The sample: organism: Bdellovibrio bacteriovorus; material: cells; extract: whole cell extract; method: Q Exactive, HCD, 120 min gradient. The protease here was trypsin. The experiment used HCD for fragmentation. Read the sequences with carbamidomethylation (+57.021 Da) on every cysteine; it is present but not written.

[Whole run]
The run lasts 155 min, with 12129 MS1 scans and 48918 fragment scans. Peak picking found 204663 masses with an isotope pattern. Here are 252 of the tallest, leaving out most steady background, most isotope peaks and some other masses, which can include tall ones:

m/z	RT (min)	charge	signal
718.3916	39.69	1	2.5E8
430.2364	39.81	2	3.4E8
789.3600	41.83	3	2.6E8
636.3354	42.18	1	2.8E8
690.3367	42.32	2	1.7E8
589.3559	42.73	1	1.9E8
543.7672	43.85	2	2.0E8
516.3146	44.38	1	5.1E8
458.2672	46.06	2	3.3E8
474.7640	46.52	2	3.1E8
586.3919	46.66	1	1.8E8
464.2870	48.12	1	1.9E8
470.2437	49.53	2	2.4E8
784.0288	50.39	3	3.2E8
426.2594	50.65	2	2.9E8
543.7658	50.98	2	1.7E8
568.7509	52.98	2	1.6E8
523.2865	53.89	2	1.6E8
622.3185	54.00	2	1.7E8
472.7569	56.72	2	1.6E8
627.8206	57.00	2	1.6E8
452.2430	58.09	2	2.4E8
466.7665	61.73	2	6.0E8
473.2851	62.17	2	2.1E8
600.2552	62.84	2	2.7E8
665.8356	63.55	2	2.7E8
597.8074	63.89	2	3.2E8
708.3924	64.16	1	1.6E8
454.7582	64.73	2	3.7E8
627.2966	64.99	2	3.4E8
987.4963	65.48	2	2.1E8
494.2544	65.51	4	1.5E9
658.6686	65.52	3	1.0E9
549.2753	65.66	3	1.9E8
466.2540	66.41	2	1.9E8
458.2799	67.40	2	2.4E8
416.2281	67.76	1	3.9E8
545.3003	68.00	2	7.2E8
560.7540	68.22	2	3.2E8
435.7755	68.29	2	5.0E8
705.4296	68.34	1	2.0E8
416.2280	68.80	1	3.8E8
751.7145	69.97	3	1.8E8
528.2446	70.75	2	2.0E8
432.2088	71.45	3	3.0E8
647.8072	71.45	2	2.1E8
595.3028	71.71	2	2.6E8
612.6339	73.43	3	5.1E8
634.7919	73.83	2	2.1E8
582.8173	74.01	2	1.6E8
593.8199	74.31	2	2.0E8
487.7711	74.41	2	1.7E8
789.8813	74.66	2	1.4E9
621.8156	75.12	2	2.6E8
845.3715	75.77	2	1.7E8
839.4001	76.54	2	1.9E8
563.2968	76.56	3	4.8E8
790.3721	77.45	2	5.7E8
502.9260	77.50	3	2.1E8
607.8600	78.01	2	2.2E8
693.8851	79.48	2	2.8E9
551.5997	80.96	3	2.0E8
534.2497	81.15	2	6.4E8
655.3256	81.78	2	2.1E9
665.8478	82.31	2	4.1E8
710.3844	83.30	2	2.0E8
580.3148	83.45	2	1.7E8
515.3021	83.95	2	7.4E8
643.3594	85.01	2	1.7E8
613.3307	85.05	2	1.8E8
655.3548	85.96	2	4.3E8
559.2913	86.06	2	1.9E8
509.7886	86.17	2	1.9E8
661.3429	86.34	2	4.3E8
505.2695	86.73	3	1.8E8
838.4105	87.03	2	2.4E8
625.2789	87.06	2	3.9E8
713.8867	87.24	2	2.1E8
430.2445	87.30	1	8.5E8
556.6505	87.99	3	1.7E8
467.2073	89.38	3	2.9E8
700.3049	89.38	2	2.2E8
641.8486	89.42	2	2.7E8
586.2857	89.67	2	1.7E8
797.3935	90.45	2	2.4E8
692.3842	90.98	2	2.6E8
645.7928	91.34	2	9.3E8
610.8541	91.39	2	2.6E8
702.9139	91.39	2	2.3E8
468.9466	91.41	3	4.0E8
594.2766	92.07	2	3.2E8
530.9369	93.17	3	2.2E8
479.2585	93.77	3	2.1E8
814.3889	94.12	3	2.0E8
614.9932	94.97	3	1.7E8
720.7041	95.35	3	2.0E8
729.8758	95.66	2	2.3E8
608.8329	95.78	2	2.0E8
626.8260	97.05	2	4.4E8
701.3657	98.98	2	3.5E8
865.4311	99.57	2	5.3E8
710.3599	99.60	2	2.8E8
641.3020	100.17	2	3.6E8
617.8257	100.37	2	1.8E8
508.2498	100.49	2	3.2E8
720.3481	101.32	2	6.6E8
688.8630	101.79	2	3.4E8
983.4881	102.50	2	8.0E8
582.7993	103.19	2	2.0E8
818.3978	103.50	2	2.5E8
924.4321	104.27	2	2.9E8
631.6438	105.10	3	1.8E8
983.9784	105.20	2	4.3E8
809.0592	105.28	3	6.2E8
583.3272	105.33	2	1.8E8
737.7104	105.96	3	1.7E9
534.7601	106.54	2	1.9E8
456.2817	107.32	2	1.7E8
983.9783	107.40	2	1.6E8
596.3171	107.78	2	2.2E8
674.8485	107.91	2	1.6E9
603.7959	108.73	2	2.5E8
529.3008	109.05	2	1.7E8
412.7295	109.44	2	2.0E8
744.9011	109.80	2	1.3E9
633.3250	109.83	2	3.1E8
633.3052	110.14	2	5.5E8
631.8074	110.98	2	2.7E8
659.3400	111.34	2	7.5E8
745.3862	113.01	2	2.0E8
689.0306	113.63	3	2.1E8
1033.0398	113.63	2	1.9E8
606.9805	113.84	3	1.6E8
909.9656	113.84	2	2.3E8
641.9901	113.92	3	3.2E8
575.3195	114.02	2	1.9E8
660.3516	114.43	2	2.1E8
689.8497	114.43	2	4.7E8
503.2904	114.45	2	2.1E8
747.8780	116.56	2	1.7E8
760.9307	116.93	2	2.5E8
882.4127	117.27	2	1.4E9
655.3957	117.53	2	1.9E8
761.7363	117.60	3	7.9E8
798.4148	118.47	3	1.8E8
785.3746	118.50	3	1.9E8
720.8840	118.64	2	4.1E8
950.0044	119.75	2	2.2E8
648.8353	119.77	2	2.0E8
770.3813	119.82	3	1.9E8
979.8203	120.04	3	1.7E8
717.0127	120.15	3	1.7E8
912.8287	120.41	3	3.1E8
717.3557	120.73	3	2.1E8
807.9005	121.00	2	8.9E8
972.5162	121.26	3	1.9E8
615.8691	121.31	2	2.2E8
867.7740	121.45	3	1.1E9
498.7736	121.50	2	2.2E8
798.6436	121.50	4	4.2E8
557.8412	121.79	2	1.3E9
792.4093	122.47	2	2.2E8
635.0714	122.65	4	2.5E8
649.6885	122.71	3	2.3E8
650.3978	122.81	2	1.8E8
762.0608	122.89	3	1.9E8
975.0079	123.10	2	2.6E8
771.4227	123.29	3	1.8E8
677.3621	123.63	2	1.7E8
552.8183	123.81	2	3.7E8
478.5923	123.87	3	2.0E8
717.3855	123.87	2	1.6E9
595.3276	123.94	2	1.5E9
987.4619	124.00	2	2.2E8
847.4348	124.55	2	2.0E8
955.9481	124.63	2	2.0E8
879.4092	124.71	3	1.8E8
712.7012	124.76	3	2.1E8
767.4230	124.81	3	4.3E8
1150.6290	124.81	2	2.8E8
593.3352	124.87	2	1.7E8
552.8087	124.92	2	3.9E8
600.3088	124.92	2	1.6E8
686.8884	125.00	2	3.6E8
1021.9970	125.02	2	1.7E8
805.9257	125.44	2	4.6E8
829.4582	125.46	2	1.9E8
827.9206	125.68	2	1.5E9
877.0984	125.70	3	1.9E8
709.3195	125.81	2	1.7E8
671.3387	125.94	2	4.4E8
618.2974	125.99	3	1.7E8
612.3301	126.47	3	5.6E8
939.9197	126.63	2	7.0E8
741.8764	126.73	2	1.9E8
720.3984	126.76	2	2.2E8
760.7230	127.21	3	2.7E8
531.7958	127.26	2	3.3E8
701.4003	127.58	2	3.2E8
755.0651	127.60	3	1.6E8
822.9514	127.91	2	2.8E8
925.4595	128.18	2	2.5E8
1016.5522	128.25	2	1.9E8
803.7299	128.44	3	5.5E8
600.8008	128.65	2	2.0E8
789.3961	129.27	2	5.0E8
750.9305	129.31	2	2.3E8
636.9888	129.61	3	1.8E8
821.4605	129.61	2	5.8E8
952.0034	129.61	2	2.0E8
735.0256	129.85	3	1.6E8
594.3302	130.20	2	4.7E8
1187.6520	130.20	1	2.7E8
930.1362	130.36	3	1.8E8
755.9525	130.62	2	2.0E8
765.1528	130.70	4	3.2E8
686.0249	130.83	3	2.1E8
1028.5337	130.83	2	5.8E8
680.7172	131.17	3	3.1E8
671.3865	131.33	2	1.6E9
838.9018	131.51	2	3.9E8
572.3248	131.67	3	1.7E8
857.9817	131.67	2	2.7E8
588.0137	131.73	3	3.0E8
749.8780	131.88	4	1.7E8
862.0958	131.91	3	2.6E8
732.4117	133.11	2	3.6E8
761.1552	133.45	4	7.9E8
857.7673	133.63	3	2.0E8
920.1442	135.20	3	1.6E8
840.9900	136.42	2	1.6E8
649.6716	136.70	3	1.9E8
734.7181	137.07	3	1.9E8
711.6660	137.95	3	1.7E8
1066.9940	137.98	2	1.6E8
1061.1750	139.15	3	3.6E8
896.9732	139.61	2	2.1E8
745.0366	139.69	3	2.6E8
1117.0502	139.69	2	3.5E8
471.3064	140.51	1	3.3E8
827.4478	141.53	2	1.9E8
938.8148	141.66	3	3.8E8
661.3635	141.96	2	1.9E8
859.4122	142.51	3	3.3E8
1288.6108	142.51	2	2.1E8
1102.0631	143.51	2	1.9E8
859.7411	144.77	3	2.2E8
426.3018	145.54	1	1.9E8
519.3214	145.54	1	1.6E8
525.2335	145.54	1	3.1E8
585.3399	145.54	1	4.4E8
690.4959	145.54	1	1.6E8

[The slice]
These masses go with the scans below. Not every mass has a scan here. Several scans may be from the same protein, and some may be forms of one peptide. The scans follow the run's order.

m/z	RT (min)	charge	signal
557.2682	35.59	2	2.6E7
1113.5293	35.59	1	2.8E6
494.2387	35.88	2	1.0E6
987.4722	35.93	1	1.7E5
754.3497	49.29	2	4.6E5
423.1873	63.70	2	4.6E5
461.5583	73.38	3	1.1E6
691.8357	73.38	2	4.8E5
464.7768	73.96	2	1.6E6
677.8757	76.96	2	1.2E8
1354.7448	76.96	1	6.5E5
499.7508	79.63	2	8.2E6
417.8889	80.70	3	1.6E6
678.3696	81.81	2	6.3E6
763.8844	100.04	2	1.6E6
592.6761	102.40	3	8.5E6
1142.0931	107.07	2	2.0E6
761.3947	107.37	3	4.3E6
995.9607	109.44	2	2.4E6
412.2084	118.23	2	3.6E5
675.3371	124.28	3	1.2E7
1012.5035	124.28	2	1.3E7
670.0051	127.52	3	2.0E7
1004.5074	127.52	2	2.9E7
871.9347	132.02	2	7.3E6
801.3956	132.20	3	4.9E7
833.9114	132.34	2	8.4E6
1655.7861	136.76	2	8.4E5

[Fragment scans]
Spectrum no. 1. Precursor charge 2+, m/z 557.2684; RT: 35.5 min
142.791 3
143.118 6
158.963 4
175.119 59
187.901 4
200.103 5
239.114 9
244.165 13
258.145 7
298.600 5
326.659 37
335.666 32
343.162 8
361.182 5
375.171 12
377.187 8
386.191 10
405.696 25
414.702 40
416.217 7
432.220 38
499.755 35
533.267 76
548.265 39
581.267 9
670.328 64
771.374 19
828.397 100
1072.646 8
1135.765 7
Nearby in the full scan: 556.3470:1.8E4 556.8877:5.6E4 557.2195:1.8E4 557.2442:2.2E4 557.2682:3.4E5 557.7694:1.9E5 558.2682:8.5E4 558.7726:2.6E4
Candidate: DGIGTHTAADR
Chance of being right: 0.99
Fragment annotation: {"175.119": "y1", "361.182": "y3", "432.220": "y4", "533.267": "y5", "670.328": "y6", "335.666": "y6++", "771.374": "y7", "386.191": "y7++", "828.397": "y8", "414.702": "y8++", "499.755": "y10++", "343.162": "b4", "581.267": "b6", "326.659": "y6-H2O++", "405.696": "y8-H2O++", "258.145": "a3", "548.265": "prec-H2O++", "239.114": "internal-TH"}

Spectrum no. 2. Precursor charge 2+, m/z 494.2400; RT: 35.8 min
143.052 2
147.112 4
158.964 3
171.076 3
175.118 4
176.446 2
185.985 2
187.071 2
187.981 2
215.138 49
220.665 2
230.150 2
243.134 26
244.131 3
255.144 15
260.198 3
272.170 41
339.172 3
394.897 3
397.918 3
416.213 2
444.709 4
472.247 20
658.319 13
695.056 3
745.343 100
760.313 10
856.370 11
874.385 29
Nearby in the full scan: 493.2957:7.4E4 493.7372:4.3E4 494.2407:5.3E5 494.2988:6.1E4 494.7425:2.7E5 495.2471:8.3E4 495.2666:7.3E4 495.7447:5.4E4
Candidate: IESGEAEPR
Chance of being right: 0.99
Fragment annotation: {"175.118": "y1", "272.170": "y2", "472.247": "y4", "745.343": "y7", "874.385": "y8", "243.134": "b2", "255.144": "y2-NH3", "856.370": "y8-H2O", "215.138": "a2", "187.071": "internal-GE"}

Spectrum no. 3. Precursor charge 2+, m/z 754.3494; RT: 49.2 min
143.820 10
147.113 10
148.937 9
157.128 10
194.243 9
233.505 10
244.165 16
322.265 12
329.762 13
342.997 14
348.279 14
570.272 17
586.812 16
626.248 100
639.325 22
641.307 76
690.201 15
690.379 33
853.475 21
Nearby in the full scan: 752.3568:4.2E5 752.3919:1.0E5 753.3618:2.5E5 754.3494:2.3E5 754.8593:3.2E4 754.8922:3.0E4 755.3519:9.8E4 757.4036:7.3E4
Candidate: no peptide assigned

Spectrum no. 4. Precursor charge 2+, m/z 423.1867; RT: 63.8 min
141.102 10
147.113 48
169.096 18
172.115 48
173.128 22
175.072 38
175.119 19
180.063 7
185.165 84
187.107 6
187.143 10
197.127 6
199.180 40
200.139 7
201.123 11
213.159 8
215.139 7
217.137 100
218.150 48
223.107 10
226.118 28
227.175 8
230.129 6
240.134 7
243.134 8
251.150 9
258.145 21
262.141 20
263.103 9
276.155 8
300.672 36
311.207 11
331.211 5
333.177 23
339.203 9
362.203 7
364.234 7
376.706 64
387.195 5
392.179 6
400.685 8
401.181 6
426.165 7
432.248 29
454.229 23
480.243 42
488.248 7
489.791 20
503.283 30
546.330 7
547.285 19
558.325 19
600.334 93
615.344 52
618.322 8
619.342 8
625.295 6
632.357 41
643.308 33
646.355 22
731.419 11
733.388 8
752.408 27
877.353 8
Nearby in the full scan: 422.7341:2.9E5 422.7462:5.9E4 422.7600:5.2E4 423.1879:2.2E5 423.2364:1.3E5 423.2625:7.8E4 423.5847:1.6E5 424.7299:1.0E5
Candidate: DSYFDAK
Chance of being right: 0.99
Fragment annotation: {"147.113": "y1", "218.150": "y2", "333.177": "y3", "480.243": "y4", "643.308": "y5", "200.139": "y2-H2O", "201.123": "y2-NH3", "625.295": "y5-H2O", "175.072": "a2"}

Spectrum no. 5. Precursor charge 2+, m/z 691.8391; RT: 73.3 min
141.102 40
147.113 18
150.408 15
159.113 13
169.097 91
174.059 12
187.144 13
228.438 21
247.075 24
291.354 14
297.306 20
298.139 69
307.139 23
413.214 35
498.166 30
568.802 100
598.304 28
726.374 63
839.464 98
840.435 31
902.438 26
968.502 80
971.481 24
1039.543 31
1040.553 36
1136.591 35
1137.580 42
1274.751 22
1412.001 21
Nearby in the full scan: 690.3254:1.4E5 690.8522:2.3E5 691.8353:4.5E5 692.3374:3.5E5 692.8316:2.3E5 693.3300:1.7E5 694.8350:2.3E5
Candidate: MDPAEIEALHEK
Chance of being right: 0.90
Fragment annotation: {"147.113": "y1", "413.214": "y3", "726.374": "y6", "839.464": "y7", "968.502": "y8", "1039.543": "y9", "1136.591": "y10", "568.802": "y10++", "247.075": "b2", "141.102": "internal-PA-CO", "169.097": "internal-PA", "298.139": "internal-PAE", "1040.553": "y9 isotope"}

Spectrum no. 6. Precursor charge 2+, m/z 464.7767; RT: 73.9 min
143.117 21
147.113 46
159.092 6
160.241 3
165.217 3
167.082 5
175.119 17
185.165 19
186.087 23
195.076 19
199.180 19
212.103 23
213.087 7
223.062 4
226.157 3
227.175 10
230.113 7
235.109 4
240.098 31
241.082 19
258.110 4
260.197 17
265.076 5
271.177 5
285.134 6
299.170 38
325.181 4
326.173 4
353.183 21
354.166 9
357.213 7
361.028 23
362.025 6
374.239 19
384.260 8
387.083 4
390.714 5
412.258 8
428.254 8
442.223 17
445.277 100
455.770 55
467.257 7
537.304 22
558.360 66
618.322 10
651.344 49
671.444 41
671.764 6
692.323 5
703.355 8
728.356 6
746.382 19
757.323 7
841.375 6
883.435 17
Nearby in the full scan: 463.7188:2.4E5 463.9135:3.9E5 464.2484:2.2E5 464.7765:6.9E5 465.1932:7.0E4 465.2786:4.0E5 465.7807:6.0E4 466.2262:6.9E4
Candidate: QELLANIK
Chance of being right: 0.99
Fragment annotation: {"147.113": "y1", "260.197": "y2", "374.239": "y3", "445.277": "y4", "558.360": "y5", "671.444": "y6", "258.110": "b2", "357.213": "y3-NH3", "428.254": "y4-NH3", "240.098": "b2-H2O", "241.082": "b2-NH3", "353.183": "b3-H2O", "354.166": "b3-NH3", "537.304": "b5-H2O", "651.344": "b6-H2O", "230.113": "a2", "455.770": "prec-H2O++", "186.087": "internal-AN", "199.180": "internal-LL-CO", "227.175": "internal-LL", "299.170": "internal-LAN", "412.258": "internal-LLAN"}

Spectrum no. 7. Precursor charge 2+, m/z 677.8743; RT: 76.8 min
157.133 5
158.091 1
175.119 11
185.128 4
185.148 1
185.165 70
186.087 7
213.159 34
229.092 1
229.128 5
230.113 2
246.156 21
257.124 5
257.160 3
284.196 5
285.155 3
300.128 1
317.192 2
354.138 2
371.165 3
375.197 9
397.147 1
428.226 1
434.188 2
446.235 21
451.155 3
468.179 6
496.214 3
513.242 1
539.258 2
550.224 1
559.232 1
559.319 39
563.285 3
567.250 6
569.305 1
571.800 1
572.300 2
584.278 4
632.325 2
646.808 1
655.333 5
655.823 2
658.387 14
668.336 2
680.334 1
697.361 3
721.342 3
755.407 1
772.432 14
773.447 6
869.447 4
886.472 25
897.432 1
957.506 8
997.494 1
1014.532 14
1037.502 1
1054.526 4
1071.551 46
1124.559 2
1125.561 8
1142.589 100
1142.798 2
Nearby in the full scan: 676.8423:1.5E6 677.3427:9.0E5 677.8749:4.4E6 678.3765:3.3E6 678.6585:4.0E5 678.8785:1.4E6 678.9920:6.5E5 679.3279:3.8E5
Candidate: VIAGGANNVLAEAR
Chance of being right: 0.99
Fragment annotation: {"175.119": "y1", "246.156": "y2", "375.197": "y3", "446.235": "y4", "559.319": "y5", "658.387": "y6", "772.432": "y7", "886.472": "y8", "957.506": "y9", "1014.532": "y10", "1071.551": "y11", "1142.589": "y12", "571.800": "y12++", "213.159": "b2", "284.196": "b3", "697.361": "b8", "158.091": "y1-NH3", "229.128": "y2-NH3", "428.226": "y4-H2O", "755.407": "y7-NH3", "869.447": "y8-NH3", "1054.526": "y11-NH3", "1125.561": "y12-NH3", "563.285": "y12-NH3++", "680.334": "b8-NH3", "185.165": "a2", "157.133": "internal-IA-CO", "185.128": "internal-IA", "186.087": "internal-AN", "229.092": "internal-NN", "257.124": "internal-AGGA", "300.128": "internal-ANN", "572.300": "y12++ isotope"}

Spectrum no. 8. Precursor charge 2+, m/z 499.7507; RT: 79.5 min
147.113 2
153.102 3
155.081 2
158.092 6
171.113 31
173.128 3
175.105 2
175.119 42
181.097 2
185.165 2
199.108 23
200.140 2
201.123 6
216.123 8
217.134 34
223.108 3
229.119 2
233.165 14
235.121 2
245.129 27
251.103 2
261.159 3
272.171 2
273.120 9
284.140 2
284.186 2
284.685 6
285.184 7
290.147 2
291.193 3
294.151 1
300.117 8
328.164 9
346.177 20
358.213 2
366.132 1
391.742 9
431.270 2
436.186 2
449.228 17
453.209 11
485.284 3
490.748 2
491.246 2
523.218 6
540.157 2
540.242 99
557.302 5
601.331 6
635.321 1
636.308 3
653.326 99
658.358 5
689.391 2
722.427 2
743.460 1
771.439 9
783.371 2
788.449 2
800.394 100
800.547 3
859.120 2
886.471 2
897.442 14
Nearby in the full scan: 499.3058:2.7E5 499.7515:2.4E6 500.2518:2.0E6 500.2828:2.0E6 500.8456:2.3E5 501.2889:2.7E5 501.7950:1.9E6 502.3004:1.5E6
Candidate: TPFISYDR
Chance of being right: 0.99
Fragment annotation: {"175.119": "y1", "290.147": "y2", "453.209": "y3", "540.242": "y4", "653.326": "y5", "800.394": "y6", "897.442": "y7", "449.228": "y7++", "199.108": "b2", "346.177": "b3", "158.092": "y1-NH3", "273.120": "y2-NH3", "436.186": "y3-NH3", "523.218": "y4-NH3", "635.321": "y5-H2O", "783.371": "y6-NH3", "181.097": "b2-H2O", "328.164": "b3-H2O", "171.113": "a2", "490.748": "prec-H2O++", "173.128": "internal-IS-CO", "201.123": "internal-IS", "217.134": "internal-PF-CO", "223.108": "internal-SY-CO", "233.165": "internal-FI-CO", "245.129": "internal-PF", "251.103": "internal-SY", "261.159": "internal-FI", "358.213": "internal-PFI", "366.132": "internal-SYD", "491.246": "prec-H2O++ isotope"}

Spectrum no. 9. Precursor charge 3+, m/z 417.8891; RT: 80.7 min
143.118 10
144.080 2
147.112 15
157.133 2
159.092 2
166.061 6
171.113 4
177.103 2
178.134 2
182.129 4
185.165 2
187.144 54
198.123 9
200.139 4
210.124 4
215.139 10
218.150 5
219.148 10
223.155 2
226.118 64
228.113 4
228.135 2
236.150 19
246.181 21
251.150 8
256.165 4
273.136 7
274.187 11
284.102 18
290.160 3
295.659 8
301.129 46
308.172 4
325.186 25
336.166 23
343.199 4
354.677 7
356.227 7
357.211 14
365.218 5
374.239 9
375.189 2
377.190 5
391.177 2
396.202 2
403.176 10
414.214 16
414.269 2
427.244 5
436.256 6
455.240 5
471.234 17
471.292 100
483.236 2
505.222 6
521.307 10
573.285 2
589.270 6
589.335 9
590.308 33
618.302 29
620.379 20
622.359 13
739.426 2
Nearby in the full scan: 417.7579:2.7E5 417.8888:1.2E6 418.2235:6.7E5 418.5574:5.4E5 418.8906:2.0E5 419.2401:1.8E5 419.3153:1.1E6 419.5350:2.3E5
Candidate: YHLGFYPQVK
Chance of being right: 0.99
Fragment annotation: {"147.112": "y1", "246.181": "y2", "374.239": "y3", "471.292": "y4", "236.150": "y4++", "301.129": "b2", "414.214": "b3", "471.234": "b4", "618.302": "b5", "356.227": "y3-H2O", "357.211": "y3-NH3", "396.202": "b3-H2O", "273.136": "a2", "590.308": "a5", "308.172": "internal-HLG", "325.186": "internal-PQV", "455.240": "internal-HLGF"}

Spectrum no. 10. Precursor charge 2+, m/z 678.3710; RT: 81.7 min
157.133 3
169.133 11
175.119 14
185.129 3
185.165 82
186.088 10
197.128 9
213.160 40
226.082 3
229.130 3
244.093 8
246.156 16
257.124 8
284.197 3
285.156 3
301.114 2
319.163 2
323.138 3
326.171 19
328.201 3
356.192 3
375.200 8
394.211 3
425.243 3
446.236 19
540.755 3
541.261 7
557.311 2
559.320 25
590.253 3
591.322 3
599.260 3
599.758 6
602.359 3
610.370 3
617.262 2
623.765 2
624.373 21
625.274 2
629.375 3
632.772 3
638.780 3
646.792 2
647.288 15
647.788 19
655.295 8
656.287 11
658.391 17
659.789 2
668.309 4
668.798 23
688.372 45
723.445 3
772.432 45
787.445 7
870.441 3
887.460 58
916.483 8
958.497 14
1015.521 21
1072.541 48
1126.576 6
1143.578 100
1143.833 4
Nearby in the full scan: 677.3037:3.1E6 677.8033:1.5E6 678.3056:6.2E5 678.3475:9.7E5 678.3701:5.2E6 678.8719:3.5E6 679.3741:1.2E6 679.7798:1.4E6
Compared with scan 7, this peptide measures about 0.99 Da heavier. Shared peaks include that scan's b3, y1, y2, y3, y4, y5, y6 and y7. Moved by the same mass: scan 7's y8 to 887.460, y9 to 958.497, y10 to 1015.521, y11 to 1072.541, y12 to 1143.578.
Candidate: VIAGGAN[+0.9840]NVLAEAR
Chance of being right: 0.98
Fragment annotation: {"175.119": "y1", "246.156": "y2", "375.200": "y3", "446.236": "y4", "559.320": "y5", "658.391": "y6", "772.432": "y7", "887.460": "y8", "958.497": "y9", "1015.521": "y10", "1072.541": "y11", "1143.578": "y12", "213.160": "b2", "284.197": "b3", "229.130": "y2-NH3", "870.441": "y8-NH3", "185.165": "a2", "157.133": "internal-IA-CO", "185.129": "internal-IA", "186.088": "internal-AGG", "244.093": "internal-GAN[+0.9840]", "257.124": "internal-AGGA", "301.114": "internal-AN[+0.9840]N"}

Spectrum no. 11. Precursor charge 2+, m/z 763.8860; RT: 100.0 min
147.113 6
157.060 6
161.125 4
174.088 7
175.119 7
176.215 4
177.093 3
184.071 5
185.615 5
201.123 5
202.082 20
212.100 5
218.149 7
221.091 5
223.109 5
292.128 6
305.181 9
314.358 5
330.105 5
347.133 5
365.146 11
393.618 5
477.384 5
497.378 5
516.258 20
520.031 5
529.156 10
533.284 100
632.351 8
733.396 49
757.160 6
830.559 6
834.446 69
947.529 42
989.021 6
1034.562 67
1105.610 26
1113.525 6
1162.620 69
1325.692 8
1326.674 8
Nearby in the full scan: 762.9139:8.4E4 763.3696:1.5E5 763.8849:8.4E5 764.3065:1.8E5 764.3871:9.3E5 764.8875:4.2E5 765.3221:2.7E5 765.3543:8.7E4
Candidate: NSYGASLTTVPNFR
Chance of being right: 0.99
Fragment annotation: {"175.119": "y1", "533.284": "y4", "632.351": "y5", "733.396": "y6", "834.446": "y7", "947.529": "y8", "1034.562": "y9", "1162.620": "y11", "1325.692": "y12", "202.082": "b2", "365.146": "b3", "516.258": "y4-NH3", "184.071": "b2-H2O", "347.133": "b3-H2O", "174.088": "a2", "201.123": "internal-SL", "221.091": "internal-YG", "292.128": "internal-YGA"}

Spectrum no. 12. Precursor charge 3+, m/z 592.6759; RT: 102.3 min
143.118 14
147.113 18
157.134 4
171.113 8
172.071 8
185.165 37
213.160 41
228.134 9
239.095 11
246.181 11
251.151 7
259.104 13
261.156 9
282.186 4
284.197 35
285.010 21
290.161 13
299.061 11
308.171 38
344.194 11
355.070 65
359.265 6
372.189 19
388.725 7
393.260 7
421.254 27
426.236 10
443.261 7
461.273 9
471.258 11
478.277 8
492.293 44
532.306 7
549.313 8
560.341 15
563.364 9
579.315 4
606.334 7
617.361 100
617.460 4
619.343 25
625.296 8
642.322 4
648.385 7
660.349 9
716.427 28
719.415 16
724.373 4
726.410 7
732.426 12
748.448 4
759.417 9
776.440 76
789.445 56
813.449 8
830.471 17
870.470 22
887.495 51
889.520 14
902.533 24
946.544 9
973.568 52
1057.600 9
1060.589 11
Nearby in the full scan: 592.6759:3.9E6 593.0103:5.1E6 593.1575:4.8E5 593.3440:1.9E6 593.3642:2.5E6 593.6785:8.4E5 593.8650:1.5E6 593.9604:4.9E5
Candidate: GLHIAVQGLGNVGSNLVK
Chance of being right: 0.50
Runners-up: GIHIAVQGLGNVGSNLVK - 0.50
Fragment annotation under the best match: {"147.113": "y1", "246.181": "y2", "359.265": "y3", "560.341": "y5", "617.361": "y6", "716.427": "y7", "830.471": "y8", "887.495": "y9", "1057.600": "y11", "171.113": "b2", "308.171": "b3", "421.254": "b4", "492.293": "b5", "719.415": "b7", "776.440": "b8", "388.725": "b8++", "889.520": "b9", "946.544": "b10", "1060.589": "b11", "813.449": "y8-NH3", "870.470": "y9-NH3", "726.410": "y15-NH3++", "290.161": "b3-H2O", "759.417": "b8-NH3", "143.118": "a2", "393.260": "a4", "748.448": "a8", "172.071": "internal-GN", "228.134": "internal-VQ", "251.151": "internal-LH", "259.104": "internal-GSN", "372.189": "internal-GSNL"}
Probably co-isolated: VLALGISASLNK, charge 2, m/z 593.36; its peaks: b2 213.160, y2 261.156, b3 284.197, y4 461.273, y5 532.306, y6 619.343, y7 732.426, y8 789.445, y9 902.533, y10 973.568

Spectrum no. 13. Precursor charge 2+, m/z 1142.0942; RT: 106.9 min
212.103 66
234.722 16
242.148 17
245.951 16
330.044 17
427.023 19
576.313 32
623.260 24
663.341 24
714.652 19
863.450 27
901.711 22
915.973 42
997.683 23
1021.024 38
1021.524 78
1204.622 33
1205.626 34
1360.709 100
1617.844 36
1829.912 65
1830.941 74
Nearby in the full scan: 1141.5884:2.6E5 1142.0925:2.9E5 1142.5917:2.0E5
Candidate: LQPNPDGSIGVNQVSLSGSISGR at M+1
Chance of being right: 0.90
Fragment annotation: {"576.313": "y6", "663.341": "y7", "863.450": "y9", "1204.622": "y12", "1360.709": "y14", "1617.844": "y17", "1829.912": "y19", "1021.024": "y21++", "242.148": "b2", "212.103": "internal-PN", "1021.524": "y21++ isotope", "1205.626": "y12 isotope"}

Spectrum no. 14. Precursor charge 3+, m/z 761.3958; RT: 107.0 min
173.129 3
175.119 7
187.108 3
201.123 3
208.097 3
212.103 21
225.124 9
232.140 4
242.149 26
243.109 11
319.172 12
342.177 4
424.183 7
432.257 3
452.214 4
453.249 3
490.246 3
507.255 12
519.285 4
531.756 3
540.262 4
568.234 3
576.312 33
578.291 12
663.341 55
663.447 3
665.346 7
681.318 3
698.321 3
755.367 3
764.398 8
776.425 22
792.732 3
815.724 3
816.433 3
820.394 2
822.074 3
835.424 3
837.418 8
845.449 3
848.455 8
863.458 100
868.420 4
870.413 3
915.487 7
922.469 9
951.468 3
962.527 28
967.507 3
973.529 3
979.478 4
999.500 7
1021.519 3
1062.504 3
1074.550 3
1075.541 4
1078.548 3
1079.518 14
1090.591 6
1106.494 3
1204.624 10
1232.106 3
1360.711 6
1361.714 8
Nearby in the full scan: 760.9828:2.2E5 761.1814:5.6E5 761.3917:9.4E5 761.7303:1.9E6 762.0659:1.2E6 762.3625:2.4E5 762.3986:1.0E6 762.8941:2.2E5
Candidate: LQPNPDGSIGVNQVSLSGSISGR
Chance of being right: 0.99
Fragment annotation: {"175.119": "y1", "232.140": "y2", "319.172": "y3", "432.257": "y4", "519.285": "y5", "576.312": "y6", "663.341": "y7", "776.425": "y8", "863.458": "y9", "962.527": "y10", "1090.591": "y11", "1204.624": "y12", "1360.711": "y14", "915.487": "y19++", "242.149": "b2", "453.249": "b4", "922.469": "b9", "979.478": "b10", "1078.548": "b11", "845.449": "y9-H2O", "225.124": "b2-NH3", "173.129": "internal-SI-CO", "187.108": "internal-VS", "201.123": "internal-SI", "212.103": "internal-PN", "243.109": "internal-NQ", "342.177": "internal-VNQ", "424.183": "internal-PNPD", "568.234": "internal-PNPDGS", "1361.714": "y14 isotope"}

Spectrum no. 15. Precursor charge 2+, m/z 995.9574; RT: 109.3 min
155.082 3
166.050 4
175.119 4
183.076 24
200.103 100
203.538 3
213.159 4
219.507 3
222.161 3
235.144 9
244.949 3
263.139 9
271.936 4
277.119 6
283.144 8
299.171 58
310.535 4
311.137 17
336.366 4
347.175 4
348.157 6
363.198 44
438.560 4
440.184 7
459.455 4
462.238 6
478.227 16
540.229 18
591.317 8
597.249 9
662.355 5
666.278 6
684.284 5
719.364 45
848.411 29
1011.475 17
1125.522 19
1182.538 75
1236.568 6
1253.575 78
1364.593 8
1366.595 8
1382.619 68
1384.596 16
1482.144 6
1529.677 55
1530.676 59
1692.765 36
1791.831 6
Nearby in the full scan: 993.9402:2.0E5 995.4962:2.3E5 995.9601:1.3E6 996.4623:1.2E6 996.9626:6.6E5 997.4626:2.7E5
Candidate: AQVYFEAGNYEGALDTSR
Chance of being right: 0.99
Fragment annotation: {"175.119": "y1", "363.198": "y3", "478.227": "y4", "591.317": "y5", "662.355": "y6", "719.364": "y7", "848.411": "y8", "1011.475": "y9", "1125.522": "y10", "1182.538": "y11", "1253.575": "y12", "1382.619": "y13", "1529.677": "y14", "1692.765": "y15", "1791.831": "y16", "200.103": "b2", "299.171": "b3", "462.238": "b4", "1236.568": "y12-NH3", "1364.593": "y13-H2O", "183.076": "b2-NH3", "235.144": "internal-VY-CO", "263.139": "internal-VY", "277.119": "internal-FE", "283.144": "internal-YF-CO", "311.137": "internal-YF", "348.157": "internal-FEA", "440.184": "internal-YFE", "1530.676": "y14 isotope"}

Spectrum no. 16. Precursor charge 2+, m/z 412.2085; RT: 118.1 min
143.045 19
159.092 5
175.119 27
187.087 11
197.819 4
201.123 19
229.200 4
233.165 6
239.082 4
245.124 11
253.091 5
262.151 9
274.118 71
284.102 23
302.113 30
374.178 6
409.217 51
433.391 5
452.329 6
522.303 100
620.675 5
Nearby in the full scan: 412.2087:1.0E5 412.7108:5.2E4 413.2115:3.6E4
Candidate: GPM[+15.9949]LSFR
Chance of being right: 0.35
Runners-up: DNALFSR at M+1 - 0.20; another sequence or form - 0.45
Fragment annotation under the best match: {"175.119": "y1", "409.217": "y3", "522.303": "y4", "302.113": "b3", "284.102": "b3-H2O", "274.118": "a3", "201.123": "internal-LS"}

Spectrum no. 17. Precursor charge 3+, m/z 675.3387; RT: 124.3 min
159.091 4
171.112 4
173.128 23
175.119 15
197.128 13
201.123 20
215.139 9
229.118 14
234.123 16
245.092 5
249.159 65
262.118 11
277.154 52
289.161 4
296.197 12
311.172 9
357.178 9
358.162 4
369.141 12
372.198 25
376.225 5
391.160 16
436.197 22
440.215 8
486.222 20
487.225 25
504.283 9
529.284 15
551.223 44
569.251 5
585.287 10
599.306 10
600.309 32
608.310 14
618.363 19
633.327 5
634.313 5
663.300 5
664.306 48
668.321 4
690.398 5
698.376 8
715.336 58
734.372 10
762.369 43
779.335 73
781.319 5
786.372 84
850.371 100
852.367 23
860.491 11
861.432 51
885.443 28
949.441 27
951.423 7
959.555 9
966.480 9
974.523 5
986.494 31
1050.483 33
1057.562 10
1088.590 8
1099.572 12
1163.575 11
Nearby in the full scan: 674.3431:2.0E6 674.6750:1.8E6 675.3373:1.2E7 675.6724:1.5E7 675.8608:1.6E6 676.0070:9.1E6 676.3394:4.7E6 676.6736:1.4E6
Candidate: YLVEEGAVITVADIDM[+15.9949]NR
Chance of being right: 0.99
Fragment annotation: {"175.119": "y1", "289.161": "y2", "436.197": "y3", "551.223": "y4", "664.306": "y5", "779.335": "y6", "850.371": "y7", "949.441": "y8", "1050.483": "y9", "1163.575": "y10", "277.154": "b2", "376.225": "b3", "634.313": "b5", "762.369": "b7", "861.432": "b8", "974.523": "b9", "372.198": "y3-CH4SO", "487.225": "y4-CH4SO", "600.309": "y5-CH4SO", "715.336": "y6-CH4SO", "786.372": "y7-CH4SO", "885.443": "y8-CH4SO", "986.494": "y9-CH4SO", "1099.572": "y10-CH4SO", "1057.562": "b10-H2O", "249.159": "a2", "734.372": "a7", "171.112": "internal-AV", "173.128": "internal-TV-CO", "197.128": "internal-IT-H2O", "201.123": "internal-TV", "215.139": "internal-IT", "229.118": "internal-VE", "357.178": "internal-EGAV", "358.162": "internal-VEE"}
Probably co-isolated: NFEVIEPNLFK, charge 2, m/z 675.36; its peaks: b2 262.118, b3 391.160, y5 618.363, y7 860.491, y8 959.555, y9 1088.590

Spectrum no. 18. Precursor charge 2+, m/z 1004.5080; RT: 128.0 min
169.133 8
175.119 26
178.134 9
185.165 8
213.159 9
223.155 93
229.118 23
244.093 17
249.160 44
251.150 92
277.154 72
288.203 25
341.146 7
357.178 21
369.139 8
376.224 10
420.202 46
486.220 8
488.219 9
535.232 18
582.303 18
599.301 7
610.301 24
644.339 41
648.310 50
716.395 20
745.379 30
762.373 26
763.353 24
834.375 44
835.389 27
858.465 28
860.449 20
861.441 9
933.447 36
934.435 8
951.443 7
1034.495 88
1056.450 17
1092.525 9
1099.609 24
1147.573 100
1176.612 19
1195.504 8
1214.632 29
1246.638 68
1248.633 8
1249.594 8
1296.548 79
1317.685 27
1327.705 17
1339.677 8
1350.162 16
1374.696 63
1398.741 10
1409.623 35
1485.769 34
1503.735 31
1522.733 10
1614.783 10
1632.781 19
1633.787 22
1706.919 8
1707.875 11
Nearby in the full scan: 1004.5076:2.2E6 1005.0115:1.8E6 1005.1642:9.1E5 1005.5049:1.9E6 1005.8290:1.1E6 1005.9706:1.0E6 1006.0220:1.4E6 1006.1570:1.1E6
Against scan 17, this peptide measures about 15.99 Da lighter. Shared peaks include that scan's b2, b3, b7, b8 and y1. Shifted by that mass: scan 17's y3 to 420.202, y4 to 535.232, y5 to 648.310, y6 to 763.353, y7 to 834.375.
Candidate: YLVEEGAVITVADIDMNR
Chance of being right: 0.99
Fragment annotation: {"175.119": "y1", "420.202": "y3", "535.232": "y4", "648.310": "y5", "763.353": "y6", "834.375": "y7", "933.447": "y8", "1034.495": "y9", "1147.573": "y10", "1246.638": "y11", "1317.685": "y12", "1374.696": "y13", "1503.735": "y14", "1632.781": "y15", "277.154": "b2", "376.224": "b3", "762.373": "b7", "861.441": "b8", "1614.783": "y15-H2O", "249.160": "a2", "185.165": "internal-LV-CO", "213.159": "internal-LV", "229.118": "internal-VE", "357.178": "internal-EGAV", "1633.787": "y15 isotope"}
Probably co-isolated: IMNELITDEDWAEFQR, charge 2, m/z 1005.47; its peaks: b4 488.219, y9 1195.504, y10 1296.548, y11 1409.623

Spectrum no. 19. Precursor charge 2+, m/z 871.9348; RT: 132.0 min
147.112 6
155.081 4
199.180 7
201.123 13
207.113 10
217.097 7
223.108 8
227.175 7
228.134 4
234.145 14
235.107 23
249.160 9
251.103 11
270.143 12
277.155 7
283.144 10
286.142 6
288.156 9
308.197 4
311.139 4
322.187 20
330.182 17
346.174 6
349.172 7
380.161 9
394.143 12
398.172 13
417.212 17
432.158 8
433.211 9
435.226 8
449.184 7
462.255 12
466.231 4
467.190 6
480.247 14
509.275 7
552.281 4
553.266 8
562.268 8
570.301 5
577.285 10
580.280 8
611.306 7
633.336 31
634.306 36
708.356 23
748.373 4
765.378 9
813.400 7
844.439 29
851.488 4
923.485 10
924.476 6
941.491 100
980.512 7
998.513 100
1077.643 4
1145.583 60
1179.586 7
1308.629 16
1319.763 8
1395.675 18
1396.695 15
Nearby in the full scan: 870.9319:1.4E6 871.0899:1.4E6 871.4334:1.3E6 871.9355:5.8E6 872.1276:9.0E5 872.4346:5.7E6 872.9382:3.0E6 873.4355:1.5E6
Candidate: FSLSYFGPPIGDLDSK
Chance of being right: 0.99
Fragment annotation: {"147.112": "y1", "234.145": "y2", "349.172": "y3", "462.255": "y4", "577.285": "y5", "634.306": "y6", "844.439": "y8", "941.491": "y9", "998.513": "y10", "1145.583": "y11", "1308.629": "y12", "1395.675": "y13", "235.107": "b2", "435.226": "b4", "923.485": "y9-H2O", "924.476": "y9-NH3", "980.512": "y10-H2O", "217.097": "b2-H2O", "330.182": "b3-H2O", "417.212": "b4-H2O", "580.280": "b5-H2O", "207.113": "a2", "155.081": "internal-GP", "201.123": "internal-SL", "223.108": "internal-SY-CO", "251.103": "internal-SY", "270.143": "internal-SLS-H2O", "283.144": "internal-YF-CO", "288.156": "internal-SLS", "308.197": "internal-PPI", "311.139": "internal-YF", "380.161": "internal-SYF-H2O", "398.172": "internal-SYF", "480.247": "internal-PPIGD", "611.306": "internal-PIGDLD"}

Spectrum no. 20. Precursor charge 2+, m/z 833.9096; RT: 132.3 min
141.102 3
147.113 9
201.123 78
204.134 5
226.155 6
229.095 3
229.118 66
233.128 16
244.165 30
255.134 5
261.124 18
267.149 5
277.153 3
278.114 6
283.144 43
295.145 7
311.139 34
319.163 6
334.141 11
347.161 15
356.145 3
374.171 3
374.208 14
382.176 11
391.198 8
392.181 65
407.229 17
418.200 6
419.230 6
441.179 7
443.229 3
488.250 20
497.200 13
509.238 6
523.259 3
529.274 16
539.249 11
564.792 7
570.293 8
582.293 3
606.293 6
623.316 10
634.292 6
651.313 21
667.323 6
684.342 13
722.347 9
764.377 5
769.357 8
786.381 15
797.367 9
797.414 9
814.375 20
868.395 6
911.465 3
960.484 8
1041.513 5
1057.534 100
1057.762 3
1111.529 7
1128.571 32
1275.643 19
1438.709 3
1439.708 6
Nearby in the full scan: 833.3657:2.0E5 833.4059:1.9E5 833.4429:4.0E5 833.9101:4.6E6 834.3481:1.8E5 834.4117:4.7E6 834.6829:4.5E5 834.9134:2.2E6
Candidate: DIYFAPYLNYYPK
Chance of being right: 0.99
Fragment annotation: {"147.113": "y1", "244.165": "y2", "407.229": "y3", "570.293": "y4", "684.342": "y5", "797.414": "y6", "960.484": "y7", "1057.534": "y8", "529.274": "y8++", "1128.571": "y9", "564.792": "y9++", "1275.643": "y10", "1438.709": "y11", "229.118": "b2", "392.181": "b3", "539.249": "b4", "226.155": "y2-H2O", "374.171": "b3-H2O", "201.123": "a2", "233.128": "internal-PY-CO", "261.124": "internal-PY", "277.153": "internal-IY", "278.114": "internal-NY", "283.144": "internal-YF-CO", "311.139": "internal-YF", "374.208": "internal-PYL", "382.176": "internal-YFA", "391.198": "internal-YLN", "441.179": "internal-NYY", "488.250": "internal-PYLN", "651.313": "internal-PYLNY", "814.375": "internal-PYLNYY"}

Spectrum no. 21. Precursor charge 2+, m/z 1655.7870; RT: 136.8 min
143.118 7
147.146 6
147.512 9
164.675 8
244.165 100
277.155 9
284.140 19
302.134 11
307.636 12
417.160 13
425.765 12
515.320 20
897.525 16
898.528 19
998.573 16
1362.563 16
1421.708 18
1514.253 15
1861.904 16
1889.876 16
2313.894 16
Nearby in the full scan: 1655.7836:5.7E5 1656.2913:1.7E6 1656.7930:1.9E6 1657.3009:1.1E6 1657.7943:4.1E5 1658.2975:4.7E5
Candidate: YITAEDVGTSVQDMEHIYMETPWVTGIPK
Chance of being right: 0.60
Runners-up: another sequence or form - 0.40
Fragment annotation: {"244.165": "y2", "515.320": "y5", "897.525": "y8", "998.573": "y9", "1421.708": "y12", "277.155": "b2", "1889.876": "b17", "284.140": "internal-PW", "302.134": "internal-TAE", "417.160": "internal-TAED"}

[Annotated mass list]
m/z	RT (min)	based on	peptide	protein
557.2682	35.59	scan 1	DGIGTHTAADR	Leucine dehydrogenase (Q6MLI1)
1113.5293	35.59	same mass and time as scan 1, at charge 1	DGIGTHTAADR	Leucine dehydrogenase (Q6MLI1)
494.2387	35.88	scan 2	IESGEAEPR	TPR-domain containing protein (Q6MPK5)
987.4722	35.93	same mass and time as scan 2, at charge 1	IESGEAEPR	TPR-domain containing protein (Q6MPK5)
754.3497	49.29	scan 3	unlabelled	-
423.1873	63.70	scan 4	DSYFDAK	TPR-domain containing protein (Q6MPK5)
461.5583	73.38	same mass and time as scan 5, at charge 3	MDPAEIEALHEK	TPR-domain containing protein (Q6MPK5)
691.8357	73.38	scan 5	MDPAEIEALHEK	TPR-domain containing protein (Q6MPK5)
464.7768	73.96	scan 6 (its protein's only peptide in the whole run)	QELLANIK	pstA (rests on one peptide)
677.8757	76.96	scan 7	VIAGGANNVLAEAR	Leucine dehydrogenase (Q6MLI1)
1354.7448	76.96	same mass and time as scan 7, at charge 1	VIAGGANNVLAEAR	Leucine dehydrogenase (Q6MLI1)
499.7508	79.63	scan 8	TPFISYDR	DUF3570 domain-containing protein (Q6MQ34)
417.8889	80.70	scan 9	YHLGFYPQVK	DUF3570 domain-containing protein (Q6MQ34)
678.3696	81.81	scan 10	VIAGGAN[+0.9840]NVLAEAR	Leucine dehydrogenase (Q6MLI1)
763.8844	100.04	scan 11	NSYGASLTTVPNFR	DUF3570 domain-containing protein (Q6MQ34)
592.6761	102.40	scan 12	GLHIAVQGLGNVGSNLVK (I or L uncertain)	Leucine dehydrogenase (Q6MLI1)
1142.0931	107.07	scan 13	LQPNPDGSIGVNQVSLSGSISGR at M+1	DUF3570 domain-containing protein (Q6MQ34)
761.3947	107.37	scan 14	LQPNPDGSIGVNQVSLSGSISGR	DUF3570 domain-containing protein (Q6MQ34)
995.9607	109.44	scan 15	AQVYFEAGNYEGALDTSR	TPR-domain containing protein (Q6MPK5)
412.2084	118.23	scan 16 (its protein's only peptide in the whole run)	GPM[+15.9949]LSFR (only a guess)	Serine esterase (A0A162GJZ7), if the peptide is right (rests on one peptide)
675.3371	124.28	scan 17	YLVEEGAVITVADIDM[+15.9949]NR	Leucine dehydrogenase (Q6MLI1)
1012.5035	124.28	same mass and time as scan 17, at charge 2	YLVEEGAVITVADIDM[+15.9949]NR	Leucine dehydrogenase (Q6MLI1)
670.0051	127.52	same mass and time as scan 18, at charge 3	YLVEEGAVITVADIDMNR	Leucine dehydrogenase (Q6MLI1)
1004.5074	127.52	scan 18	YLVEEGAVITVADIDMNR	Leucine dehydrogenase (Q6MLI1)
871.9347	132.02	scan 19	FSLSYFGPPIGDLDSK	DUF3570 domain-containing protein (Q6MQ34)
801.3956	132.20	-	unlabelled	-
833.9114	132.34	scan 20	DIYFAPYLNYYPK	DUF3570 domain-containing protein (Q6MQ34)
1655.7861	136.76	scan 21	YITAEDVGTSVQDMEHIYMETPWVTGIPK (uncertain)	Leucine dehydrogenase (Q6MLI1), if the peptide is right

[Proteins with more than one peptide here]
- Scans 1, 7, 10, 12, 17 and 18: 4 peptides of Leucine dehydrogenase (Bd2028, Q6MLI1). These scans cover residues 179-214, 261-274 and 333-343 of its 376 residues. Scan 21 may belong here too.
- Scans 2, 4, 5 and 15: 4 peptides of TPR-domain containing protein (Bd0847, Q6MPK5). These scans cover residues 61-90, 120-128 and 139-145 of its 187 residues.
- Scans 8, 9, 11, 13, 14, 19 and 20: 6 peptides of DUF3570 domain-containing protein (Bd0652, Q6MQ34). These scans cover residues 95-133, 164-171, 182-195, 245-254 and 301-313 of its 331 residues.